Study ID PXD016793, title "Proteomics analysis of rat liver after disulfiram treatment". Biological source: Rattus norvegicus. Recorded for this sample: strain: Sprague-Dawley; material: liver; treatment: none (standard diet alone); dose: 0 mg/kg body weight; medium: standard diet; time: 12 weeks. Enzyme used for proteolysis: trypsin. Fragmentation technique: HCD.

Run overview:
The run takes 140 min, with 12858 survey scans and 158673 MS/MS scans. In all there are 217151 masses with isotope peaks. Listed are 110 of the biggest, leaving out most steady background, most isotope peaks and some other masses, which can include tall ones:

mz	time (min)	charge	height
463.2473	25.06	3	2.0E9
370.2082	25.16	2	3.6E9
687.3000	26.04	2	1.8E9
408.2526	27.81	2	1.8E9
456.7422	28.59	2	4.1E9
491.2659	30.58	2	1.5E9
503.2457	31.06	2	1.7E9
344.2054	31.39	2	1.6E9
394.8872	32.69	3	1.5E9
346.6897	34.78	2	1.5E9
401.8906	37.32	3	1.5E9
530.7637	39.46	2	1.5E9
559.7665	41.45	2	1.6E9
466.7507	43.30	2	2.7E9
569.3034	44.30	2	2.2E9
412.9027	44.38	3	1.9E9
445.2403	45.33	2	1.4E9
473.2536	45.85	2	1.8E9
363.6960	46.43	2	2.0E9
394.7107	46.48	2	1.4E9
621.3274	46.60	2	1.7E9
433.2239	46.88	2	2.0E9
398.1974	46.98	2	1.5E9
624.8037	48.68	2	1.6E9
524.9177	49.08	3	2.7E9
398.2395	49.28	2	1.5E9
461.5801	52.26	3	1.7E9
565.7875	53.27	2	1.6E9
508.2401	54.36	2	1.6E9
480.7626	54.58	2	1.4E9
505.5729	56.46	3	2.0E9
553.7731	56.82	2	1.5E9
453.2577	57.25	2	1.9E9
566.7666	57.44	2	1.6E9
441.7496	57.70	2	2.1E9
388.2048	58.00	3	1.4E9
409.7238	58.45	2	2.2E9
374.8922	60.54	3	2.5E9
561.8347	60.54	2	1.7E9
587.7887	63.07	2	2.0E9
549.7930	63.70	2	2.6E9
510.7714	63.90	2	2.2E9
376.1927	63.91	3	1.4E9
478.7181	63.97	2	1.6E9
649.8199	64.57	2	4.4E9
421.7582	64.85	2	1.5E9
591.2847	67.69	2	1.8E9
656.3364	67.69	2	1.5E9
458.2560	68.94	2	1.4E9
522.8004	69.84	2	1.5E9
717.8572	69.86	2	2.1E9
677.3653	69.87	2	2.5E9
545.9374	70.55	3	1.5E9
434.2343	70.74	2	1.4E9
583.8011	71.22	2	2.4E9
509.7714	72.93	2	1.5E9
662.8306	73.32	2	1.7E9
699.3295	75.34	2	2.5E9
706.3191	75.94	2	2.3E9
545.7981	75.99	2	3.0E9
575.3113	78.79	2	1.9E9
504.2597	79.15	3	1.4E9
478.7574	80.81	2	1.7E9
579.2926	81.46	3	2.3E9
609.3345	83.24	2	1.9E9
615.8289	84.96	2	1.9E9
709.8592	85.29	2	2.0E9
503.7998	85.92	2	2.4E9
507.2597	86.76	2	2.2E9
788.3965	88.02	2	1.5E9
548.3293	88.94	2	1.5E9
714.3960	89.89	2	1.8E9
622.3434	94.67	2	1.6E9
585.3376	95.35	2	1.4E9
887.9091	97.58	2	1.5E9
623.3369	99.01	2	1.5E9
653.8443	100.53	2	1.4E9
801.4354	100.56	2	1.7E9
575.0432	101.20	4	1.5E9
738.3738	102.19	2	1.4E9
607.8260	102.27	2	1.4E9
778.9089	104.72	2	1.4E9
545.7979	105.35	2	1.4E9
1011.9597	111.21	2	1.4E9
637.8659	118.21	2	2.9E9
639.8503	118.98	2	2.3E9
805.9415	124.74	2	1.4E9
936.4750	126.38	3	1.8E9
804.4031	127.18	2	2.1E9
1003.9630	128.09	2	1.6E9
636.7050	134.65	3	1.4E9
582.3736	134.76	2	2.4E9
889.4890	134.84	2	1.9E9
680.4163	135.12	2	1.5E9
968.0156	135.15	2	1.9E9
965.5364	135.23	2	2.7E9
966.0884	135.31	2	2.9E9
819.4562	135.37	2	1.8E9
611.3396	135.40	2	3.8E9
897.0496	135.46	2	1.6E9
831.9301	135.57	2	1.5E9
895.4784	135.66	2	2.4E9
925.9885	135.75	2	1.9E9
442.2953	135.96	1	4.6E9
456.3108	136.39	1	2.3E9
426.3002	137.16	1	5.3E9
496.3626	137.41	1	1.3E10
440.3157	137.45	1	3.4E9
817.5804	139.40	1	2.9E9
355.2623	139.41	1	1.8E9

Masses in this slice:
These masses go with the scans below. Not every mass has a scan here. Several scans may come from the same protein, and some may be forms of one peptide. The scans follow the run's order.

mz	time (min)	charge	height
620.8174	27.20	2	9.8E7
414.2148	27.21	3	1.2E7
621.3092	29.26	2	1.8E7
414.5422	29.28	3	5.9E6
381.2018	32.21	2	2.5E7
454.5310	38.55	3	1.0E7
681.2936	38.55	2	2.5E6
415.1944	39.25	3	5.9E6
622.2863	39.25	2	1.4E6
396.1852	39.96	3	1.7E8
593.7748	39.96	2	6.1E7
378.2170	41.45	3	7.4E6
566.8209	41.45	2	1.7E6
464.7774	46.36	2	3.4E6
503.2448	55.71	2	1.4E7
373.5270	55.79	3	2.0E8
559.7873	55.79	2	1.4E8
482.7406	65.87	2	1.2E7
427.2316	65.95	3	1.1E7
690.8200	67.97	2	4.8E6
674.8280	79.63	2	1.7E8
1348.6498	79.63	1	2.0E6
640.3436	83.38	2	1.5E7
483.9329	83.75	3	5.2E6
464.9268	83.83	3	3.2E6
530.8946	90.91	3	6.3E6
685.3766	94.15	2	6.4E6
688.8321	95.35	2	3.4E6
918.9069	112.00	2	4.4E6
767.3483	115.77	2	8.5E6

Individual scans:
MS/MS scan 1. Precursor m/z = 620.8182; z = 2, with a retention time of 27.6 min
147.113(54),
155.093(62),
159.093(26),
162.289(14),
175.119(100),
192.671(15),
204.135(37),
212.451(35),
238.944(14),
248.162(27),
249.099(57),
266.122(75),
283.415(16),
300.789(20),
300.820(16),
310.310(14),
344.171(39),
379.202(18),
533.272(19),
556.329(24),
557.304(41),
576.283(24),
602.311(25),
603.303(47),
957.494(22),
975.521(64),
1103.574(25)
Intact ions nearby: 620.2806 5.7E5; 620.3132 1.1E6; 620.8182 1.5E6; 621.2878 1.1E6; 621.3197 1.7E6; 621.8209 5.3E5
Fragment ions:
y1: 147.113
y2: 204.135
b2-17: 249.099
b2: 266.122
y7-18^2: 379.202
y5: 533.272
y9-18: 957.494
y9: 975.521
y10: 1103.574
Match: HQTVLENTNGK
Confidence: confident
Protein: Serotransferrin (Tf, P12346)

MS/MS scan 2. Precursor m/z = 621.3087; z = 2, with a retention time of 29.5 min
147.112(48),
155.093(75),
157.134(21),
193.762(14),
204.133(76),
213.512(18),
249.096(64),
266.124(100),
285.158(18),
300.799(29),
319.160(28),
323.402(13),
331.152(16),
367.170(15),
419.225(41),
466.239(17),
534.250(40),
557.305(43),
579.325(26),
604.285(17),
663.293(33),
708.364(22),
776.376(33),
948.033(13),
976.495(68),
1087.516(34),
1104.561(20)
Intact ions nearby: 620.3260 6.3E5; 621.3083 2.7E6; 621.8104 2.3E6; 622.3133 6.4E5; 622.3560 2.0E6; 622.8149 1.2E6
Against scan 1, the neutral mass is about 0.98 Da heavier. The peaks in common include that scan's b2, y1 and y2. Moved by the same mass: that scan's y5 to 534.250, y9 to 976.495, y10 to 1104.561.
Fragment ions:
y1: 147.112
y2: 204.133
b2-17: 249.096
b2: 266.124
y3: 319.160
b3: 367.170
b4: 466.239
y5: 534.250
b5: 579.325
y6: 663.293
b6: 708.364
y7: 776.376
y9: 976.495
y10-17: 1087.516
y10: 1104.561
Match: HQTVLENTN(+0.98)GK
Confidence: probable
Could also be: HQTVLEN(+0.98)TNGK - unlikely
Positional isomers that this scan does not fully resolve.
Protein: Serotransferrin (Tf, P12346)

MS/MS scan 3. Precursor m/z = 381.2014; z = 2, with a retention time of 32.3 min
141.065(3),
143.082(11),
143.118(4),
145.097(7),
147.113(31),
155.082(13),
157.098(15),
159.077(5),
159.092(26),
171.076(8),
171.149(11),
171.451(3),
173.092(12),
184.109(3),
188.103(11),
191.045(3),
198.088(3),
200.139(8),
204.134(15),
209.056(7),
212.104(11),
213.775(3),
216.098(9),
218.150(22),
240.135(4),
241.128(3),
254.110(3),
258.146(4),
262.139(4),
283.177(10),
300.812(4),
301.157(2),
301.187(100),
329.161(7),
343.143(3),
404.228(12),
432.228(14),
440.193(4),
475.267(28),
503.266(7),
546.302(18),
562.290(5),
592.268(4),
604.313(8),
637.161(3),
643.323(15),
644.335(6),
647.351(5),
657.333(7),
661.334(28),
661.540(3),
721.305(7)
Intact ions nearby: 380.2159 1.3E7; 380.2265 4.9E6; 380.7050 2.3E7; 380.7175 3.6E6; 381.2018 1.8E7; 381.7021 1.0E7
Fragment ions:
y1: 147.113
imm. W: 159.092
a2: 188.103
b2-18: 198.088
y2-18: 200.139
b2: 216.098
y2: 218.150
AAW internal: 329.161
y3: 404.228
y4: 475.267
y5: 546.302
y6: 647.351
Match: NTAAWAK
Confidence: confident
Protein: Serotransferrin (Tf, P12346)

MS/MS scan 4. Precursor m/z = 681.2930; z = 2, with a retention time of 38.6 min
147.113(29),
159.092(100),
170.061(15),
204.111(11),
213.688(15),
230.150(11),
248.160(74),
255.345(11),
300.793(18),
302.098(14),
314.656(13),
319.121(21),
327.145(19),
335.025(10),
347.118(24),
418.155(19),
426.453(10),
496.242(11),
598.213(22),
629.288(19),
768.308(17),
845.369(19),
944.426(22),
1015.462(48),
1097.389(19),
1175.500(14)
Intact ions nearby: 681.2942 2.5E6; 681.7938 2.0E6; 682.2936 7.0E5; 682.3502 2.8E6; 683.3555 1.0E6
Fragment ions:
y1: 147.113
imm. W: 159.092
y2-18: 230.150
y2: 248.160
a2: 319.121
b2: 347.118
b3: 418.155
y5: 629.288
y7: 845.369
y8: 944.426
y9: 1015.462
b9-17: 1097.389
y10: 1175.500
Match: WC(+57.02)AVSEHEN(+0.98)TK
Confidence: confident
Protein: Serotransferrin (Tf, P12346)

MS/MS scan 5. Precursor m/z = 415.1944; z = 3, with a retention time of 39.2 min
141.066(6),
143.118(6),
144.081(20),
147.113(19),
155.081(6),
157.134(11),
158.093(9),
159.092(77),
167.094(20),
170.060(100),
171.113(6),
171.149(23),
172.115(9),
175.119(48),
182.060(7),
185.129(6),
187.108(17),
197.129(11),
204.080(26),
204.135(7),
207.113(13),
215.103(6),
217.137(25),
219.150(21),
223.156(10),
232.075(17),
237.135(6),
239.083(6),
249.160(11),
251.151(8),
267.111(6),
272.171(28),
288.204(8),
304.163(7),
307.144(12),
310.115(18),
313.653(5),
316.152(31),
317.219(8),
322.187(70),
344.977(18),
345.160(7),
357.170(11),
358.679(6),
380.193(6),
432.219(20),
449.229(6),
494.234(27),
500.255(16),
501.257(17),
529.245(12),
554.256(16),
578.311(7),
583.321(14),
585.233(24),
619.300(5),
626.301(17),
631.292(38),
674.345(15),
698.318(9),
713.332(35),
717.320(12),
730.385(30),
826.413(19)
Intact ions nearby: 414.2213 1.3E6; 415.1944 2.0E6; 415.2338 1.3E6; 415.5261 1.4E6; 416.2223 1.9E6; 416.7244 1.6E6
Fragment ions:
y1-17: 158.093
imm. W: 159.092
y1: 175.119
y2: 304.163
y4^2: 313.653
C(+57.02)AL internal: 345.160
y5^2: 357.170
y3: 432.219
y7^2: 449.229
y8^2: 529.245
y4: 626.301
y5: 713.332
y6: 826.413
Match: WC(+57.02)ALSH(+57.02)QER
Confidence: probable
Protein: Serotransferrin (Tf, P12346)

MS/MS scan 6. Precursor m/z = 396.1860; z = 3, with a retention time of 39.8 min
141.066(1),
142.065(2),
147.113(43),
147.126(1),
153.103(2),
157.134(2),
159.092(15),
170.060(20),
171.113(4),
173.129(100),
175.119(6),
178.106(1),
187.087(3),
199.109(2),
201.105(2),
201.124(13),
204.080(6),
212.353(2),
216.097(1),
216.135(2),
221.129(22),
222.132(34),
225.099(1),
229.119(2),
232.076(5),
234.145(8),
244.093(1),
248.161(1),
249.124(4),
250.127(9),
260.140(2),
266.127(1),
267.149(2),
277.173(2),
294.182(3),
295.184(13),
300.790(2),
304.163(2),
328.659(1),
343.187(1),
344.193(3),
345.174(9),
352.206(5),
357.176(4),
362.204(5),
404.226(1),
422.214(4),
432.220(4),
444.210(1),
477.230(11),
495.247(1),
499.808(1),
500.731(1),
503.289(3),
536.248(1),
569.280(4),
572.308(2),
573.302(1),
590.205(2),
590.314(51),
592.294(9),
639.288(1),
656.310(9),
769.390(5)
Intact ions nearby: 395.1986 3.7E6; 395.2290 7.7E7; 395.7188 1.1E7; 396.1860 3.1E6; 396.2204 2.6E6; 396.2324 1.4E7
Against scan 5, the neutral mass is about 57.03 Da lighter. Recurring here: scan 5's y1, y2 and y3. Shifted by that mass, divided by the ion's charge: that scan's y4 to 569.280, y5 to 656.310, y5^2 to 328.659, y6 to 769.390, y8^2 to 500.731.
Fragment ions:
imm. W: 159.092
y1: 175.119
y2: 304.163
y5^2: 328.659
y3: 432.220
y8^2: 500.731
y4: 569.280
y5-17: 639.288
y5: 656.310
y6: 769.390
Match: WC(+57.02)ALSHQER
Confidence: probable
Protein: Serotransferrin (Tf, P12346)

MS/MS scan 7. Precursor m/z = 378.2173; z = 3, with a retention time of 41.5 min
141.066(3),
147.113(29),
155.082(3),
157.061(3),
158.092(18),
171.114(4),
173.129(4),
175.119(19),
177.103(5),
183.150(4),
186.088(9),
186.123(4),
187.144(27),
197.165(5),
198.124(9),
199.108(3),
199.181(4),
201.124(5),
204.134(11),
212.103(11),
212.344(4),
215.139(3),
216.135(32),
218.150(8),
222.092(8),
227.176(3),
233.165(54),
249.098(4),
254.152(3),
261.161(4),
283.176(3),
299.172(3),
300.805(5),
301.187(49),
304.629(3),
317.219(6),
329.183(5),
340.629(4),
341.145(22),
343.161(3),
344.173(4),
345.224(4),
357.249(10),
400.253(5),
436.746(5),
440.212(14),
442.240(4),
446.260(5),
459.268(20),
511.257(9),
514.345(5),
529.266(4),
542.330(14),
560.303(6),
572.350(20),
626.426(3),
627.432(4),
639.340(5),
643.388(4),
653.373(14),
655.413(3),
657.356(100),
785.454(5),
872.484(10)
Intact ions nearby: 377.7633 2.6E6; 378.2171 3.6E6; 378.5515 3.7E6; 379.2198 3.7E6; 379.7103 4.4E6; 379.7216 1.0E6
Fragment ions:
y1: 147.113
y2-17: 201.124
y2: 218.150
a2: 233.165
b2: 261.161
y3: 317.219
y6^2: 329.183
PNE internal: 341.145
NEV internal: 343.161
y8^2: 436.746
PNEV internal: 440.212
y4: 446.260
y5: 560.303
y6: 657.356
y7: 785.454
y8: 872.484
Match: FISKPNEVAK
Confidence: confident
Protein: Igh-6 protein (Igh-6, Q4QQW0)

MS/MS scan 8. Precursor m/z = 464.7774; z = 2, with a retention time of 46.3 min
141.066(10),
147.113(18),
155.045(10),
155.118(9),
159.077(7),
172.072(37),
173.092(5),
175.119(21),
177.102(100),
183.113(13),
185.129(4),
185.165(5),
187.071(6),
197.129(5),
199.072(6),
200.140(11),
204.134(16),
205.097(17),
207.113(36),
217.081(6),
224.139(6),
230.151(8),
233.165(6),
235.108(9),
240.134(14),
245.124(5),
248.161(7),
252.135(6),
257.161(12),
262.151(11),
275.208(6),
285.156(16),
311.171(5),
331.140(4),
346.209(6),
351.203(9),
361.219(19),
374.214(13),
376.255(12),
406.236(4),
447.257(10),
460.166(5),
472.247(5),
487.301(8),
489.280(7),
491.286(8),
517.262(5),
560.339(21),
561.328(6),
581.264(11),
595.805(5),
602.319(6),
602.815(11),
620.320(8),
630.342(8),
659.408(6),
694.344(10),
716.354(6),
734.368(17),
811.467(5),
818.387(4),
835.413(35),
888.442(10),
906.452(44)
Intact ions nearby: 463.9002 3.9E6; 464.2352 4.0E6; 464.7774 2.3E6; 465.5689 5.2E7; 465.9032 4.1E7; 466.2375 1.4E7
Fragment ions:
y1: 147.113
b3-18: 252.135
y2-18: 257.161
y3: 346.209
b4-18: 351.203
y8-18^2: 406.236
y4: 447.257
y5: 560.339
y6: 659.408
y8-18: 811.467
Match: VST(-18.01)VLTAQK
Confidence: unlikely
Could also be: VS(-18.01)TVLTAQK - unlikely
Positional isomers that this scan does not fully resolve.
Protein: Serotransferrin (Tf, P12346), if the peptide is right

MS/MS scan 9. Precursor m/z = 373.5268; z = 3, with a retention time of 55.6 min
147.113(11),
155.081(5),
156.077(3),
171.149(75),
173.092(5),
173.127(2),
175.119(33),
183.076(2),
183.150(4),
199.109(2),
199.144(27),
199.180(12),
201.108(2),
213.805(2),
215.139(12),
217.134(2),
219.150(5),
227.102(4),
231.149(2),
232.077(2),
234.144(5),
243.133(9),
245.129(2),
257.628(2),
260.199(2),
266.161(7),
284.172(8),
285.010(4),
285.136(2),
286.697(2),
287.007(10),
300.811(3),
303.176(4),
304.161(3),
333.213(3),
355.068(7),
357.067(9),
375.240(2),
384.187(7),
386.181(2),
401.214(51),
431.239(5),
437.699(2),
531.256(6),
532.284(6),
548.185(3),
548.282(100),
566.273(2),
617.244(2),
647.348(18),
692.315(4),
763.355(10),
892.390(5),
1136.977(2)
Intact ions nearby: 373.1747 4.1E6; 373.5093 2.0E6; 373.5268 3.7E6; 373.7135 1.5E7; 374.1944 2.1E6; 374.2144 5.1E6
Fragment ions:
y1: 147.113
a2: 199.180
y2-18: 266.161
y2: 284.172
y3: 431.239
y7-18^2: 437.699
y4: 532.284
y5: 692.315
y6: 763.355
y7: 892.390
Match: LLEAC(+57.02)TFHK
Confidence: probable
Protein: Serotransferrin (Tf, P12346)

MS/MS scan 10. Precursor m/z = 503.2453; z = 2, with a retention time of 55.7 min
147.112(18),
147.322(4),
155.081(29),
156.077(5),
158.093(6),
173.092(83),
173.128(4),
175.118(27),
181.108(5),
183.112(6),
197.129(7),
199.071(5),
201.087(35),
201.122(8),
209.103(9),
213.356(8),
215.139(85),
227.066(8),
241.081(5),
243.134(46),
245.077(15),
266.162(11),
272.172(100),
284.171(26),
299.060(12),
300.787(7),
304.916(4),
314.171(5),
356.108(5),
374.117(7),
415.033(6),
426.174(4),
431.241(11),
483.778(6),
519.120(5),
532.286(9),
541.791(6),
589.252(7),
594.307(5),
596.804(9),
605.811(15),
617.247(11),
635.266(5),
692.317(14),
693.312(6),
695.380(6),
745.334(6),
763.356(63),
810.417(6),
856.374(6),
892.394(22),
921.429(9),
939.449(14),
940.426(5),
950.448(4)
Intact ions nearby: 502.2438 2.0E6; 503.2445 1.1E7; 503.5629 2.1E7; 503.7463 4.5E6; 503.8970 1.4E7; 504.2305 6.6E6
Against scan 9, this peptide measures about 113.08 Da lighter. Recurring here: that scan's y1, y2, y3, y4, y5, y6 and y7.
Fragment ions:
y1: 147.112
a2: 215.139
b2: 243.134
y2-18: 266.162
y2: 284.171
b3: 314.171
y3: 431.241
y4: 532.286
y5: 692.317
y6-18: 745.334
y6: 763.356
y7: 892.394
Match: LEAC(+57.02)TFHK
Confidence: confident
Protein: Serotransferrin (Tf, P12346)

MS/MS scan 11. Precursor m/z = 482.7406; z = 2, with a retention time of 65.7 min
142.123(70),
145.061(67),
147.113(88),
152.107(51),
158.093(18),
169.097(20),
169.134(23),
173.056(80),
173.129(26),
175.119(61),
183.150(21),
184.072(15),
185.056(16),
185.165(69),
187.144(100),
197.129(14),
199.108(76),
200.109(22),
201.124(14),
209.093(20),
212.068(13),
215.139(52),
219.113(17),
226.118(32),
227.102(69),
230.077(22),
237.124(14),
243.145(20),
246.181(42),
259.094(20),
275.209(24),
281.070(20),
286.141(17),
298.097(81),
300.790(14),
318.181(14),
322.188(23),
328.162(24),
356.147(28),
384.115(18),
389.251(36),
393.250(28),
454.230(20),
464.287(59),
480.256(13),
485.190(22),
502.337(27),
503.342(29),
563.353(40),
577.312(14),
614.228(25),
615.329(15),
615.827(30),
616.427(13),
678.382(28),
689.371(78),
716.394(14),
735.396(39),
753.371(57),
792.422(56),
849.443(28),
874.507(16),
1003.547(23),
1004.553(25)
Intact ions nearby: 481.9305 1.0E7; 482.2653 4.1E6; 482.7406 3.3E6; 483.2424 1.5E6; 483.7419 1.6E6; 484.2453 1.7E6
Fragment ions:
a2: 145.061
y1: 147.113
b2: 173.056
b3-18: 212.068
b3: 230.077
y2: 246.181
DVA internal: 286.141
VAF internal: 318.181
b5-18: 384.115
y3: 393.250
y4: 464.287
y5: 563.353
y6: 678.382
y7: 735.396
y8: 792.422
y9: 849.443
Match: DGGGDVAFVK
Confidence: confident
Protein: Serotransferrin (Tf, P12346)

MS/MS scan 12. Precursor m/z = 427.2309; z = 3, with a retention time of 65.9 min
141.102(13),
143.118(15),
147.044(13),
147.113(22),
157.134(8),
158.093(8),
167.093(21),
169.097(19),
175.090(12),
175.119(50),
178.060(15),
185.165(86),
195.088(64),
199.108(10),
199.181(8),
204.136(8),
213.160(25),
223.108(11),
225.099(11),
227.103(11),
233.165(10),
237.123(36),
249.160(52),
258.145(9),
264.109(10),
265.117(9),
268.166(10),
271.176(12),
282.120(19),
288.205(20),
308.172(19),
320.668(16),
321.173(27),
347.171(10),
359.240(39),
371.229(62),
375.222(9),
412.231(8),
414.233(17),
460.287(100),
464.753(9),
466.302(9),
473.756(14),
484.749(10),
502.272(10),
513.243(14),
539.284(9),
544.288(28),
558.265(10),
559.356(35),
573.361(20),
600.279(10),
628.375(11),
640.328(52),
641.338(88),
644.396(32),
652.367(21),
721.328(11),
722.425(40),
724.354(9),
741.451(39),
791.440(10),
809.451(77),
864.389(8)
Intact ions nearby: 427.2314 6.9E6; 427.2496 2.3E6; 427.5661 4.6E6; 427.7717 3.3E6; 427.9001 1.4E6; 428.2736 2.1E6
Fragment ions:
y1-17: 158.093
y1: 175.119
a2: 249.160
GHS-18 internal: 264.109
y2-17: 271.176
GHS internal: 282.120
y2: 288.205
LGH internal: 308.172
y3: 359.240
y4: 460.287
y8-18^2: 464.753
y8^2: 473.756
y9^2: 502.272
b10-18^2: 544.288
b5: 558.265
y5: 559.356
b6: 721.328
y6: 722.425
y7-18: 791.440
y7: 809.451
Match: YLGHSYVTAIR
Confidence: confident
Protein: Serotransferrin (Tf, P12346)

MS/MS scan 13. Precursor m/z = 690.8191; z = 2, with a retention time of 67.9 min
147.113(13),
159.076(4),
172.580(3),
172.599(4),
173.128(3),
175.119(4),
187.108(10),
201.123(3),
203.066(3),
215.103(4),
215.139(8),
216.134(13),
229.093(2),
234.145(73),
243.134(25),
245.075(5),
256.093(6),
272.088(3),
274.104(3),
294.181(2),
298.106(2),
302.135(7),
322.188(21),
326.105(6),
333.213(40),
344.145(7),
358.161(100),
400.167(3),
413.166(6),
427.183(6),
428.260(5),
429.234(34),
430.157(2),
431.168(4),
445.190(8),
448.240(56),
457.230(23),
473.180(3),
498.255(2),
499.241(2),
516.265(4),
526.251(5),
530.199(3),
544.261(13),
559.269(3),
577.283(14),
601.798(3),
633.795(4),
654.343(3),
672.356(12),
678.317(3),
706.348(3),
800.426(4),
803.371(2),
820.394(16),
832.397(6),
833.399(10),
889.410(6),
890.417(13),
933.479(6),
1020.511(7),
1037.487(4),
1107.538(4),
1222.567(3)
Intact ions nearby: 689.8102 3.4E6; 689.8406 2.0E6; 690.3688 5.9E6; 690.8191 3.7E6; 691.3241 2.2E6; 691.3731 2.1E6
Fragment ions:
y1: 147.113
b2: 159.076
b3-18: 256.093
b3: 274.104
b5-18: 430.157
y5: 706.348
y6-17: 803.371
y6: 820.394
y7: 933.479
y8: 1020.511
y9: 1107.538
y10: 1222.567
Match: ASDSSINW(+31.99)NNLK
Confidence: unlikely
Protein: Serotransferrin (Tf, P12346), if the peptide is right

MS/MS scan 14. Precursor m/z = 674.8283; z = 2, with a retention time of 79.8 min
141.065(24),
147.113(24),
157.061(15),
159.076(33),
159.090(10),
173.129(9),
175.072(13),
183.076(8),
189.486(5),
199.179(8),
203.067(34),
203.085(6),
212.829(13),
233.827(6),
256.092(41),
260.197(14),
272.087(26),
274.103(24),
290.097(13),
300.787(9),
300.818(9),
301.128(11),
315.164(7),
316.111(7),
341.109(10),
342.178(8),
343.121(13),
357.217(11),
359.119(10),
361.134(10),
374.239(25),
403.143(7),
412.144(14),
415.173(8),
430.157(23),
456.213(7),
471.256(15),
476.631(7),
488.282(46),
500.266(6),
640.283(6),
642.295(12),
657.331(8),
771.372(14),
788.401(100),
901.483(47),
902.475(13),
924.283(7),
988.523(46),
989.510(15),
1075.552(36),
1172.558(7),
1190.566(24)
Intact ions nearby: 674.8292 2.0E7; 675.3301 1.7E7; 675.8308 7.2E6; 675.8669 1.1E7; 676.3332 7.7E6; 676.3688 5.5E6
Fragment ions:
b2-18: 141.065
y1: 147.113
SS-18 internal: 157.061
b2: 159.076
imm. W: 159.090
SS internal: 175.072
SD internal: 203.067
b3-18: 256.092
y2: 260.197
SDS-18 internal: 272.087
b3: 274.103
SDS internal: 290.097
NW internal: 301.128
SIN internal: 315.164
NNL internal: 342.178
b4-18: 343.121
b4: 361.134
y3: 374.239
NWN internal: 415.173
b5-18: 430.157
y4-17: 471.256
y4: 488.282
y5-17: 657.331
y6-17: 771.372
y6: 788.401
y7: 901.483
y8: 988.523
y9: 1075.552
y10-18: 1172.558
Match: ASDSSINWNNLK
Confidence: confident
Protein: Serotransferrin (Tf, P12346)

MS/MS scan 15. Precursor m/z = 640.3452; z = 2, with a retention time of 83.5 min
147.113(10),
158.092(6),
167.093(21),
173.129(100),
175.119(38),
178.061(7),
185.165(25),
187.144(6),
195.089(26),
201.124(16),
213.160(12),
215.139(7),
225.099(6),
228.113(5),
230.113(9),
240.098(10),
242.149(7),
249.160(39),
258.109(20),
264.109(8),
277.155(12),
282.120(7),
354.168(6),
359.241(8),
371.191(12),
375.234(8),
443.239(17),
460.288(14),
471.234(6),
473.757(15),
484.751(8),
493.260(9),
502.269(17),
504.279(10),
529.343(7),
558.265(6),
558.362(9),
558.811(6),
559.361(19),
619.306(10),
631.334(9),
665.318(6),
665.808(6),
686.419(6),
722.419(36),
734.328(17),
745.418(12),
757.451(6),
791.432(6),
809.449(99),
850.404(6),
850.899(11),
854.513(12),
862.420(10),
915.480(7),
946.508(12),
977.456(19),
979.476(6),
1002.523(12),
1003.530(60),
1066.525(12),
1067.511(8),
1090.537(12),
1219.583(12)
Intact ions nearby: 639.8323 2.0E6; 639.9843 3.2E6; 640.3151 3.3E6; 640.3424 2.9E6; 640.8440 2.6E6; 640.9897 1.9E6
Same neutral mass as scan 12, at another charge, but 18 min later. Shared peaks include that scan's y1, y3, y4, y5, y6, y7, y8^2 and y9^2.
Fragment ions:
y1-17: 158.092
GH-28 internal: 167.093
VT-28 internal: 173.129
y1: 175.119
GH internal: 195.089
VT internal: 201.124
HS internal: 225.099
a2: 249.160
GHS-18 internal: 264.109
b2: 277.155
GHS internal: 282.120
y3: 359.241
a4: 443.239
y4: 460.288
b4: 471.234
y8^2: 473.757
y9-18^2: 493.260
y9^2: 502.269
b5: 558.265
y10^2: 558.811
y5: 559.361
precursor-18^2: 631.334
y6: 722.419
y7-18: 791.432
y7: 809.449
y8: 946.508
y9: 1003.530
Match: YLGHSYVTAIR
Confidence: confident
Protein: Serotransferrin (Tf, P12346)

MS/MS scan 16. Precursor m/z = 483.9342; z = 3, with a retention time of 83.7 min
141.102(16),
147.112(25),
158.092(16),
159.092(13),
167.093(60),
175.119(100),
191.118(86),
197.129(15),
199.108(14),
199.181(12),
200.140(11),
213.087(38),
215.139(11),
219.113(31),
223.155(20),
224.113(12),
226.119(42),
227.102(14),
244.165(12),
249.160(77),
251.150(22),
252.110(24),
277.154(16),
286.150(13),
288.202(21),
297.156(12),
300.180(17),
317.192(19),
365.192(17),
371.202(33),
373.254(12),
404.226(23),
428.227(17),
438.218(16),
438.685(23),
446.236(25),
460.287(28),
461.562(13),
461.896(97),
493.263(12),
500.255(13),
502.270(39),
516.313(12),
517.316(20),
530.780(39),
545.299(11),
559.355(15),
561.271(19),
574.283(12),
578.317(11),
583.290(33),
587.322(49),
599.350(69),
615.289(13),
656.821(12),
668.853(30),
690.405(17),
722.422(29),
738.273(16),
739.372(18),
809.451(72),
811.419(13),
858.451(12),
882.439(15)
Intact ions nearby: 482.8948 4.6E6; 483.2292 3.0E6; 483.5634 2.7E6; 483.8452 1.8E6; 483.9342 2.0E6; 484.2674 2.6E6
Against scan 15, this peptide measures about 170.10 Da heavier. Shared peaks include that scan's y1, y4, y5, y6 and y7. Shifted by that mass, divided by the ion's charge: that scan's y9^2 to 587.322 (y10^2 here).
Fragment ions:
y1-17: 158.092
y1: 175.119
a2: 249.160
b2: 277.154
y2: 288.202
LGH(+57.02) internal: 365.192
y11^3: 446.236
y4: 460.287
y8-18^2: 493.263
y8^2: 502.270
y9^2: 530.780
y5: 559.355
y10-18^2: 578.317
y10^2: 587.322
y11^2: 668.853
y6: 722.422
y7: 809.451
Match: LYLGH(+57.02)SYVTAIR
Confidence: probable
Protein: Serotransferrin (Tf, P12346)

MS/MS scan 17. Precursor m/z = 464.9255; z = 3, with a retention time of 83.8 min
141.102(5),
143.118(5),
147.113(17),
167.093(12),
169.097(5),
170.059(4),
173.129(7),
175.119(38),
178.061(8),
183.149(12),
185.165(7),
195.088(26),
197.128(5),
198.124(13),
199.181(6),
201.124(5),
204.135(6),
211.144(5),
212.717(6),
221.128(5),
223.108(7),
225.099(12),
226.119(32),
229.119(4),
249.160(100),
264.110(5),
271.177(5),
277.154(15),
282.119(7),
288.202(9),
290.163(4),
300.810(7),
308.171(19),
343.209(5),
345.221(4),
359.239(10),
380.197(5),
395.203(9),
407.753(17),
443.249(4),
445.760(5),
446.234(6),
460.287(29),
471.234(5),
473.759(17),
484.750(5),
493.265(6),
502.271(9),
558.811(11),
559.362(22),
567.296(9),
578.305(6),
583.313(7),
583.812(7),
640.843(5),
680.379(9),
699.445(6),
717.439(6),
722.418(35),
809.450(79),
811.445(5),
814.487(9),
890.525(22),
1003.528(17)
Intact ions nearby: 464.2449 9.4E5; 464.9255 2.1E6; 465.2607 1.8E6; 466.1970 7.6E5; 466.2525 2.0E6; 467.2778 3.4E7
Compared with scan 16, this peptide measures about 57.03 Da lighter. Shared peaks include that scan's b2, y1, y2, y4, y5, y6 and y7. Shifted by that mass, divided by the ion's charge: scan 16's y8^2 to 473.759, y9^2 to 502.271, y10^2 to 558.811.
Fragment ions:
GH-28 internal: 167.093
VT-28 internal: 173.129
y1: 175.119
GH internal: 195.088
VT internal: 201.124
HS internal: 225.099
a2: 249.160
GHS-18 internal: 264.110
y2-17: 271.177
b2: 277.154
GHS internal: 282.119
y2: 288.202
LGH internal: 308.171
y3: 359.239
LGHS internal: 395.203
y4: 460.287
YLGH internal: 471.234
y8^2: 473.759
y9-18^2: 493.265
y9^2: 502.271
y10^2: 558.811
y5: 559.362
y6: 722.418
y7: 809.450
y9: 1003.528
Match: LYLGHSYVTAIR
Confidence: confident
Protein: Serotransferrin (Tf, P12346)

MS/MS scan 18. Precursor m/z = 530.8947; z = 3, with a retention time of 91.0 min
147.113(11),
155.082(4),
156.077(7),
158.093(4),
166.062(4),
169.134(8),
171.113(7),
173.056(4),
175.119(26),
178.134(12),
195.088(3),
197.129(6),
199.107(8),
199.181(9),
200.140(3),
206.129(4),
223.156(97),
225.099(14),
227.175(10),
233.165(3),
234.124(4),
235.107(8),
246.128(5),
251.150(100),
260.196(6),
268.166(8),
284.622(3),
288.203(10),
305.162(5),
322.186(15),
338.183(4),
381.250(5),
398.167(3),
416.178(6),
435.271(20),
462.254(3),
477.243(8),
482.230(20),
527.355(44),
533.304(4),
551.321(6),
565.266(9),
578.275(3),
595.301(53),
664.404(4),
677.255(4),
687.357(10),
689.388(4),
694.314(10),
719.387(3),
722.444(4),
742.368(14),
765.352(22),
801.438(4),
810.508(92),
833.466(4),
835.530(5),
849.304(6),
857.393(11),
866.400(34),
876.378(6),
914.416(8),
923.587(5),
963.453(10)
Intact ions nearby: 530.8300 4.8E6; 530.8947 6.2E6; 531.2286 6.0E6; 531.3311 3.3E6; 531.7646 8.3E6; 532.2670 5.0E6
Fragment ions:
y1-17: 158.093
b2: 173.056
y1: 175.119
y2-17: 305.162
y2: 322.186
b4-18: 398.167
b4: 416.178
y3: 435.271
y4-17: 578.275
y4: 595.301
b6: 677.255
y5: 742.368
b8: 849.304
y6: 857.393
y7: 914.416
Match: GDKDC(+57.02)TGN(+0.98)FC(+57.02)LFR
Confidence: confident
Protein: Serotransferrin (Tf, P12346)

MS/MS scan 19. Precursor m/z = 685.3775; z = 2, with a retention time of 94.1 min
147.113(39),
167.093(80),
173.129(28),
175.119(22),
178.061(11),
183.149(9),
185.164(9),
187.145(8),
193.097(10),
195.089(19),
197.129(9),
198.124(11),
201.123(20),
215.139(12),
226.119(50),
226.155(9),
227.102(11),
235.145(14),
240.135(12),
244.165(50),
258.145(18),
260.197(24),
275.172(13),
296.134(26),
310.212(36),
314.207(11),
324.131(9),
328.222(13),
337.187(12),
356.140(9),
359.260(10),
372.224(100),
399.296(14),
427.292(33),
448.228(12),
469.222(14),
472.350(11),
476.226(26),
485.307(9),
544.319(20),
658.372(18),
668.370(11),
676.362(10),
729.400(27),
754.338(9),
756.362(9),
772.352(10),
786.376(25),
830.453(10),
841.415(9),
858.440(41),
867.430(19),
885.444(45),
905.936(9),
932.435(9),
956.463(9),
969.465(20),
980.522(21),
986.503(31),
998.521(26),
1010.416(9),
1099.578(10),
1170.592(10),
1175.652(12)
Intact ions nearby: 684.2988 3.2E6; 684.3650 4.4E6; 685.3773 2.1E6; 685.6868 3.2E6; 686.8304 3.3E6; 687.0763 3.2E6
Fragment ions:
y1: 147.113
a1: 167.093
y2-17: 258.145
y2: 275.172
b2: 296.134
VLP internal: 310.212
y3: 372.224
y4: 485.307
b6: 786.376
b7-18: 867.430
b7: 885.444
b8-18: 980.522
b8: 998.521
Match: H(+57.02)TTIFEVLPQK
Confidence: probable
Could also be: (+57.02)-HTTIFEVLPQK - unlikely
Positional isomers that this scan does not fully resolve.
Protein: Serotransferrin (Tf, P12346)

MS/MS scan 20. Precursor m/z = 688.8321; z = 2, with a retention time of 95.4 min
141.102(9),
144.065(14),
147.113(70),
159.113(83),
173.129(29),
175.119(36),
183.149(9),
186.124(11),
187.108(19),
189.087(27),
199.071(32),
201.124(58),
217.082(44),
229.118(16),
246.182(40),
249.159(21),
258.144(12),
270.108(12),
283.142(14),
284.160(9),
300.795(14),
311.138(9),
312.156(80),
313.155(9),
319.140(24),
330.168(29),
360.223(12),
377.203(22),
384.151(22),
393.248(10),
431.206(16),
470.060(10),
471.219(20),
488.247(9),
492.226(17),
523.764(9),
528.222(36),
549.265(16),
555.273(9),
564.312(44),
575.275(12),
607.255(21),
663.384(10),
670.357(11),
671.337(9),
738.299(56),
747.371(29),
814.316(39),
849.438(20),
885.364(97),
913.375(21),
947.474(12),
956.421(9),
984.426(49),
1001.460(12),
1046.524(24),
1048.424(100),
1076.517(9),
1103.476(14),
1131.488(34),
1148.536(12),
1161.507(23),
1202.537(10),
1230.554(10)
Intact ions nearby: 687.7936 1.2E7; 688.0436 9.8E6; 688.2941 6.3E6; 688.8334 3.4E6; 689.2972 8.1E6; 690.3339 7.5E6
Relative to scan 11, this peptide measures about 412.18 Da heavier. Recurring here: that scan's y1, y2, y3 and y9.
Fragment ions:
y1: 147.113
y2: 246.182
y3: 393.248
b4: 528.222
b8: 814.316
y9: 849.438
b9: 913.375
a10: 956.421
b10: 984.426
b11: 1131.488
b12: 1230.554
Match: C(+39.99)LRDGGGDVAFVK
Confidence: likely
Protein: Serotransferrin (Tf, P12346), if the peptide is right

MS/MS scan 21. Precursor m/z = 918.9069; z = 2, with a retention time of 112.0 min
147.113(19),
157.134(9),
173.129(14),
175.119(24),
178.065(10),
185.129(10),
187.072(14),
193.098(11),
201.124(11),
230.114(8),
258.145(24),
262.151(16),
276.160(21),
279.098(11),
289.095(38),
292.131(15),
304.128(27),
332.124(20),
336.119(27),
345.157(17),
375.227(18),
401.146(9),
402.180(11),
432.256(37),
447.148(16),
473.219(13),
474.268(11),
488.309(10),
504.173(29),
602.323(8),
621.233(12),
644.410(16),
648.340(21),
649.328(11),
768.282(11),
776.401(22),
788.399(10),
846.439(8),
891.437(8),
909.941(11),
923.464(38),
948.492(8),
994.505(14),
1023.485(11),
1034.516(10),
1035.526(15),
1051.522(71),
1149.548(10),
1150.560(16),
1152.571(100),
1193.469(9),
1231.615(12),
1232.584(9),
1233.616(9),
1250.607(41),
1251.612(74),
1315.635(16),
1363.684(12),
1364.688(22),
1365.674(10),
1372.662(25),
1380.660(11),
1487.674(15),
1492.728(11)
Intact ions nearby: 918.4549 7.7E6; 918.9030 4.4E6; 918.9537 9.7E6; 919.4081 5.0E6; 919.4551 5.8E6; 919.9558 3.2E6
Fragment ions:
y1: 147.113
b2: 187.072
TGA internal: 230.114
y2-18: 258.145
y2: 276.160
YN(+0.98) internal: 279.098
QC(+57.02) internal: 289.095
b3-18: 332.124
GYN(+0.98) internal: 336.119
y3: 375.227
QC(+57.02)L internal: 402.180
b4-18: 447.148
y4: 488.309
b5-18: 504.173
y5: 648.340
y11-18^2: 649.328
b7-18: 768.282
y6: 776.401
y7: 923.464
y8: 994.505
y9-17: 1034.516
y9: 1051.522
y10: 1152.571
y11: 1315.635
y12: 1372.662
y13: 1487.674
Match: EGYN(+0.98)GYTGAFQC(+57.02)LVEK
Confidence: confident
Protein: Serotransferrin (Tf, P12346)

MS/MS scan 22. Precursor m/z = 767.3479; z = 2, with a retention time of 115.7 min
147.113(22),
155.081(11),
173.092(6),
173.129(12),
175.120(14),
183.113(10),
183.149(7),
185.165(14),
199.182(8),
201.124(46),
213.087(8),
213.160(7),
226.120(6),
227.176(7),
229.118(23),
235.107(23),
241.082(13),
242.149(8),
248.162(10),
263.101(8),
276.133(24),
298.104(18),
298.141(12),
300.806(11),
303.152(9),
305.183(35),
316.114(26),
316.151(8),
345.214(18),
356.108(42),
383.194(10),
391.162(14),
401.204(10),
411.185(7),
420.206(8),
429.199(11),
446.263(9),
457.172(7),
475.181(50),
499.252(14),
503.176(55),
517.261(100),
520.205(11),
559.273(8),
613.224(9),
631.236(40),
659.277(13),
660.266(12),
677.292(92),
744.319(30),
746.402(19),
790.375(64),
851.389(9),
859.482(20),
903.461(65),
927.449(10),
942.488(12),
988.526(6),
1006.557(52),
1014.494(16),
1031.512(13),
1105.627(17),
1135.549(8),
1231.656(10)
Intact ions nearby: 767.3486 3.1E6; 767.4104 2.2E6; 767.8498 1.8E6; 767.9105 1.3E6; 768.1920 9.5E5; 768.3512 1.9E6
Fragment ions:
y1: 147.113
LL-28 internal: 199.182
a2: 213.087
LL internal: 227.176
DF-28 internal: 235.107
b2: 241.082
QL internal: 242.149
y2: 248.162
DF internal: 263.101
FQ internal: 276.133
y3: 305.183
b3: 356.108
DFQ internal: 391.162
y4: 420.206
a4: 475.181
y5-18: 499.252
b4: 503.176
y5: 517.261
EDFQ internal: 520.205
b5-18: 613.224
b5: 631.236
y6-18: 659.277
y6-17: 660.266
y6: 677.292
b6: 744.319
y7: 790.375
y8: 903.461
y9-17: 1014.494
y9: 1031.512
Match: (-17.03)-QEDFQLLC(+57.02)PDGTK
Confidence: confident
Protein: Serotransferrin (Tf, P12346)
Apparently also in the isolation window: EADLVFISVNTPTK, charge 2, m/z 767.42; its peaks: b3 316.114, y3 345.214, b4 429.199, y4 446.263, y7 746.402, y8 859.482, y9 1006.557, y10 1105.627

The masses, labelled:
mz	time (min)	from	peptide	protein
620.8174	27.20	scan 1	HQTVLENTNGK	Tf
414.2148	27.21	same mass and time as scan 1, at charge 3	HQTVLENTNGK	Tf
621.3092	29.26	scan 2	HQTVLENTN(+0.98)GK (site uncertain)	Tf
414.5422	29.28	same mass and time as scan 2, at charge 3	HQTVLENTN(+0.98)GK (site uncertain)	Tf
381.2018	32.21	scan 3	NTAAWAK	Tf
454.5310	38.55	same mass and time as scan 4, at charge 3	WC(+57.02)AVSEHEN(+0.98)TK	Tf
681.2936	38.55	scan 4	WC(+57.02)AVSEHEN(+0.98)TK	Tf
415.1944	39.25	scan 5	WC(+57.02)ALSH(+57.02)QER	Tf
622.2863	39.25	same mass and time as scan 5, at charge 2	WC(+57.02)ALSH(+57.02)QER	Tf
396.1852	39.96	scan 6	WC(+57.02)ALSHQER	Tf
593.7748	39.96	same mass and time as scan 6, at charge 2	WC(+57.02)ALSHQER	Tf
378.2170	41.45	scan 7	FISKPNEVAK	Igh-6
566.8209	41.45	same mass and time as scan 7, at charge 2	FISKPNEVAK	Igh-6
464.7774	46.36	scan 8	VST(-18.01)VLTAQK (only a guess)	Tf, if the peptide is right
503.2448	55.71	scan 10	LEAC(+57.02)TFHK	Tf
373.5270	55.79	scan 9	LLEAC(+57.02)TFHK	Tf
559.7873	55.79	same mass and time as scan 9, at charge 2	LLEAC(+57.02)TFHK	Tf
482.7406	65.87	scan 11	DGGGDVAFVK	Tf
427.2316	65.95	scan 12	YLGHSYVTAIR	Tf
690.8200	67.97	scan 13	ASDSSINW(+31.99)NNLK (only a guess)	Tf, if the peptide is right
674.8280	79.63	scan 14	ASDSSINWNNLK	Tf
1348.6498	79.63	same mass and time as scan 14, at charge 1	ASDSSINWNNLK	Tf
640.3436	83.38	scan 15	YLGHSYVTAIR	Tf
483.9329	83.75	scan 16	LYLGH(+57.02)SYVTAIR	Tf
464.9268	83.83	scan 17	LYLGHSYVTAIR	Tf
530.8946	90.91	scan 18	GDKDC(+57.02)TGN(+0.98)FC(+57.02)LFR	Tf
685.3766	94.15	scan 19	H(+57.02)TTIFEVLPQK (site uncertain)	Tf
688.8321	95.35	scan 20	C(+39.99)LRDGGGDVAFVK (uncertain)	Tf, if the peptide is right
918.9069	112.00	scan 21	EGYN(+0.98)GYTGAFQC(+57.02)LVEK	Tf
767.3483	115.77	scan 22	(-17.03)-QEDFQLLC(+57.02)PDGTK	Tf

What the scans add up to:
- Scans 1, 2, 3, 4, 5, 6, 9, 10, 11, 12, 14, 15, 16, 17, 18, 19, 21 and 22: 14 peptides of Serotransferrin (Tf, P12346). These scans cover residues 27-37, 216-236, 332-343, 362-370, 455-466, 531-546, 554-571, 575-587, 630-642 and 689-697 of its 698 residues. Scans 8, 13 and 20 may belong here too.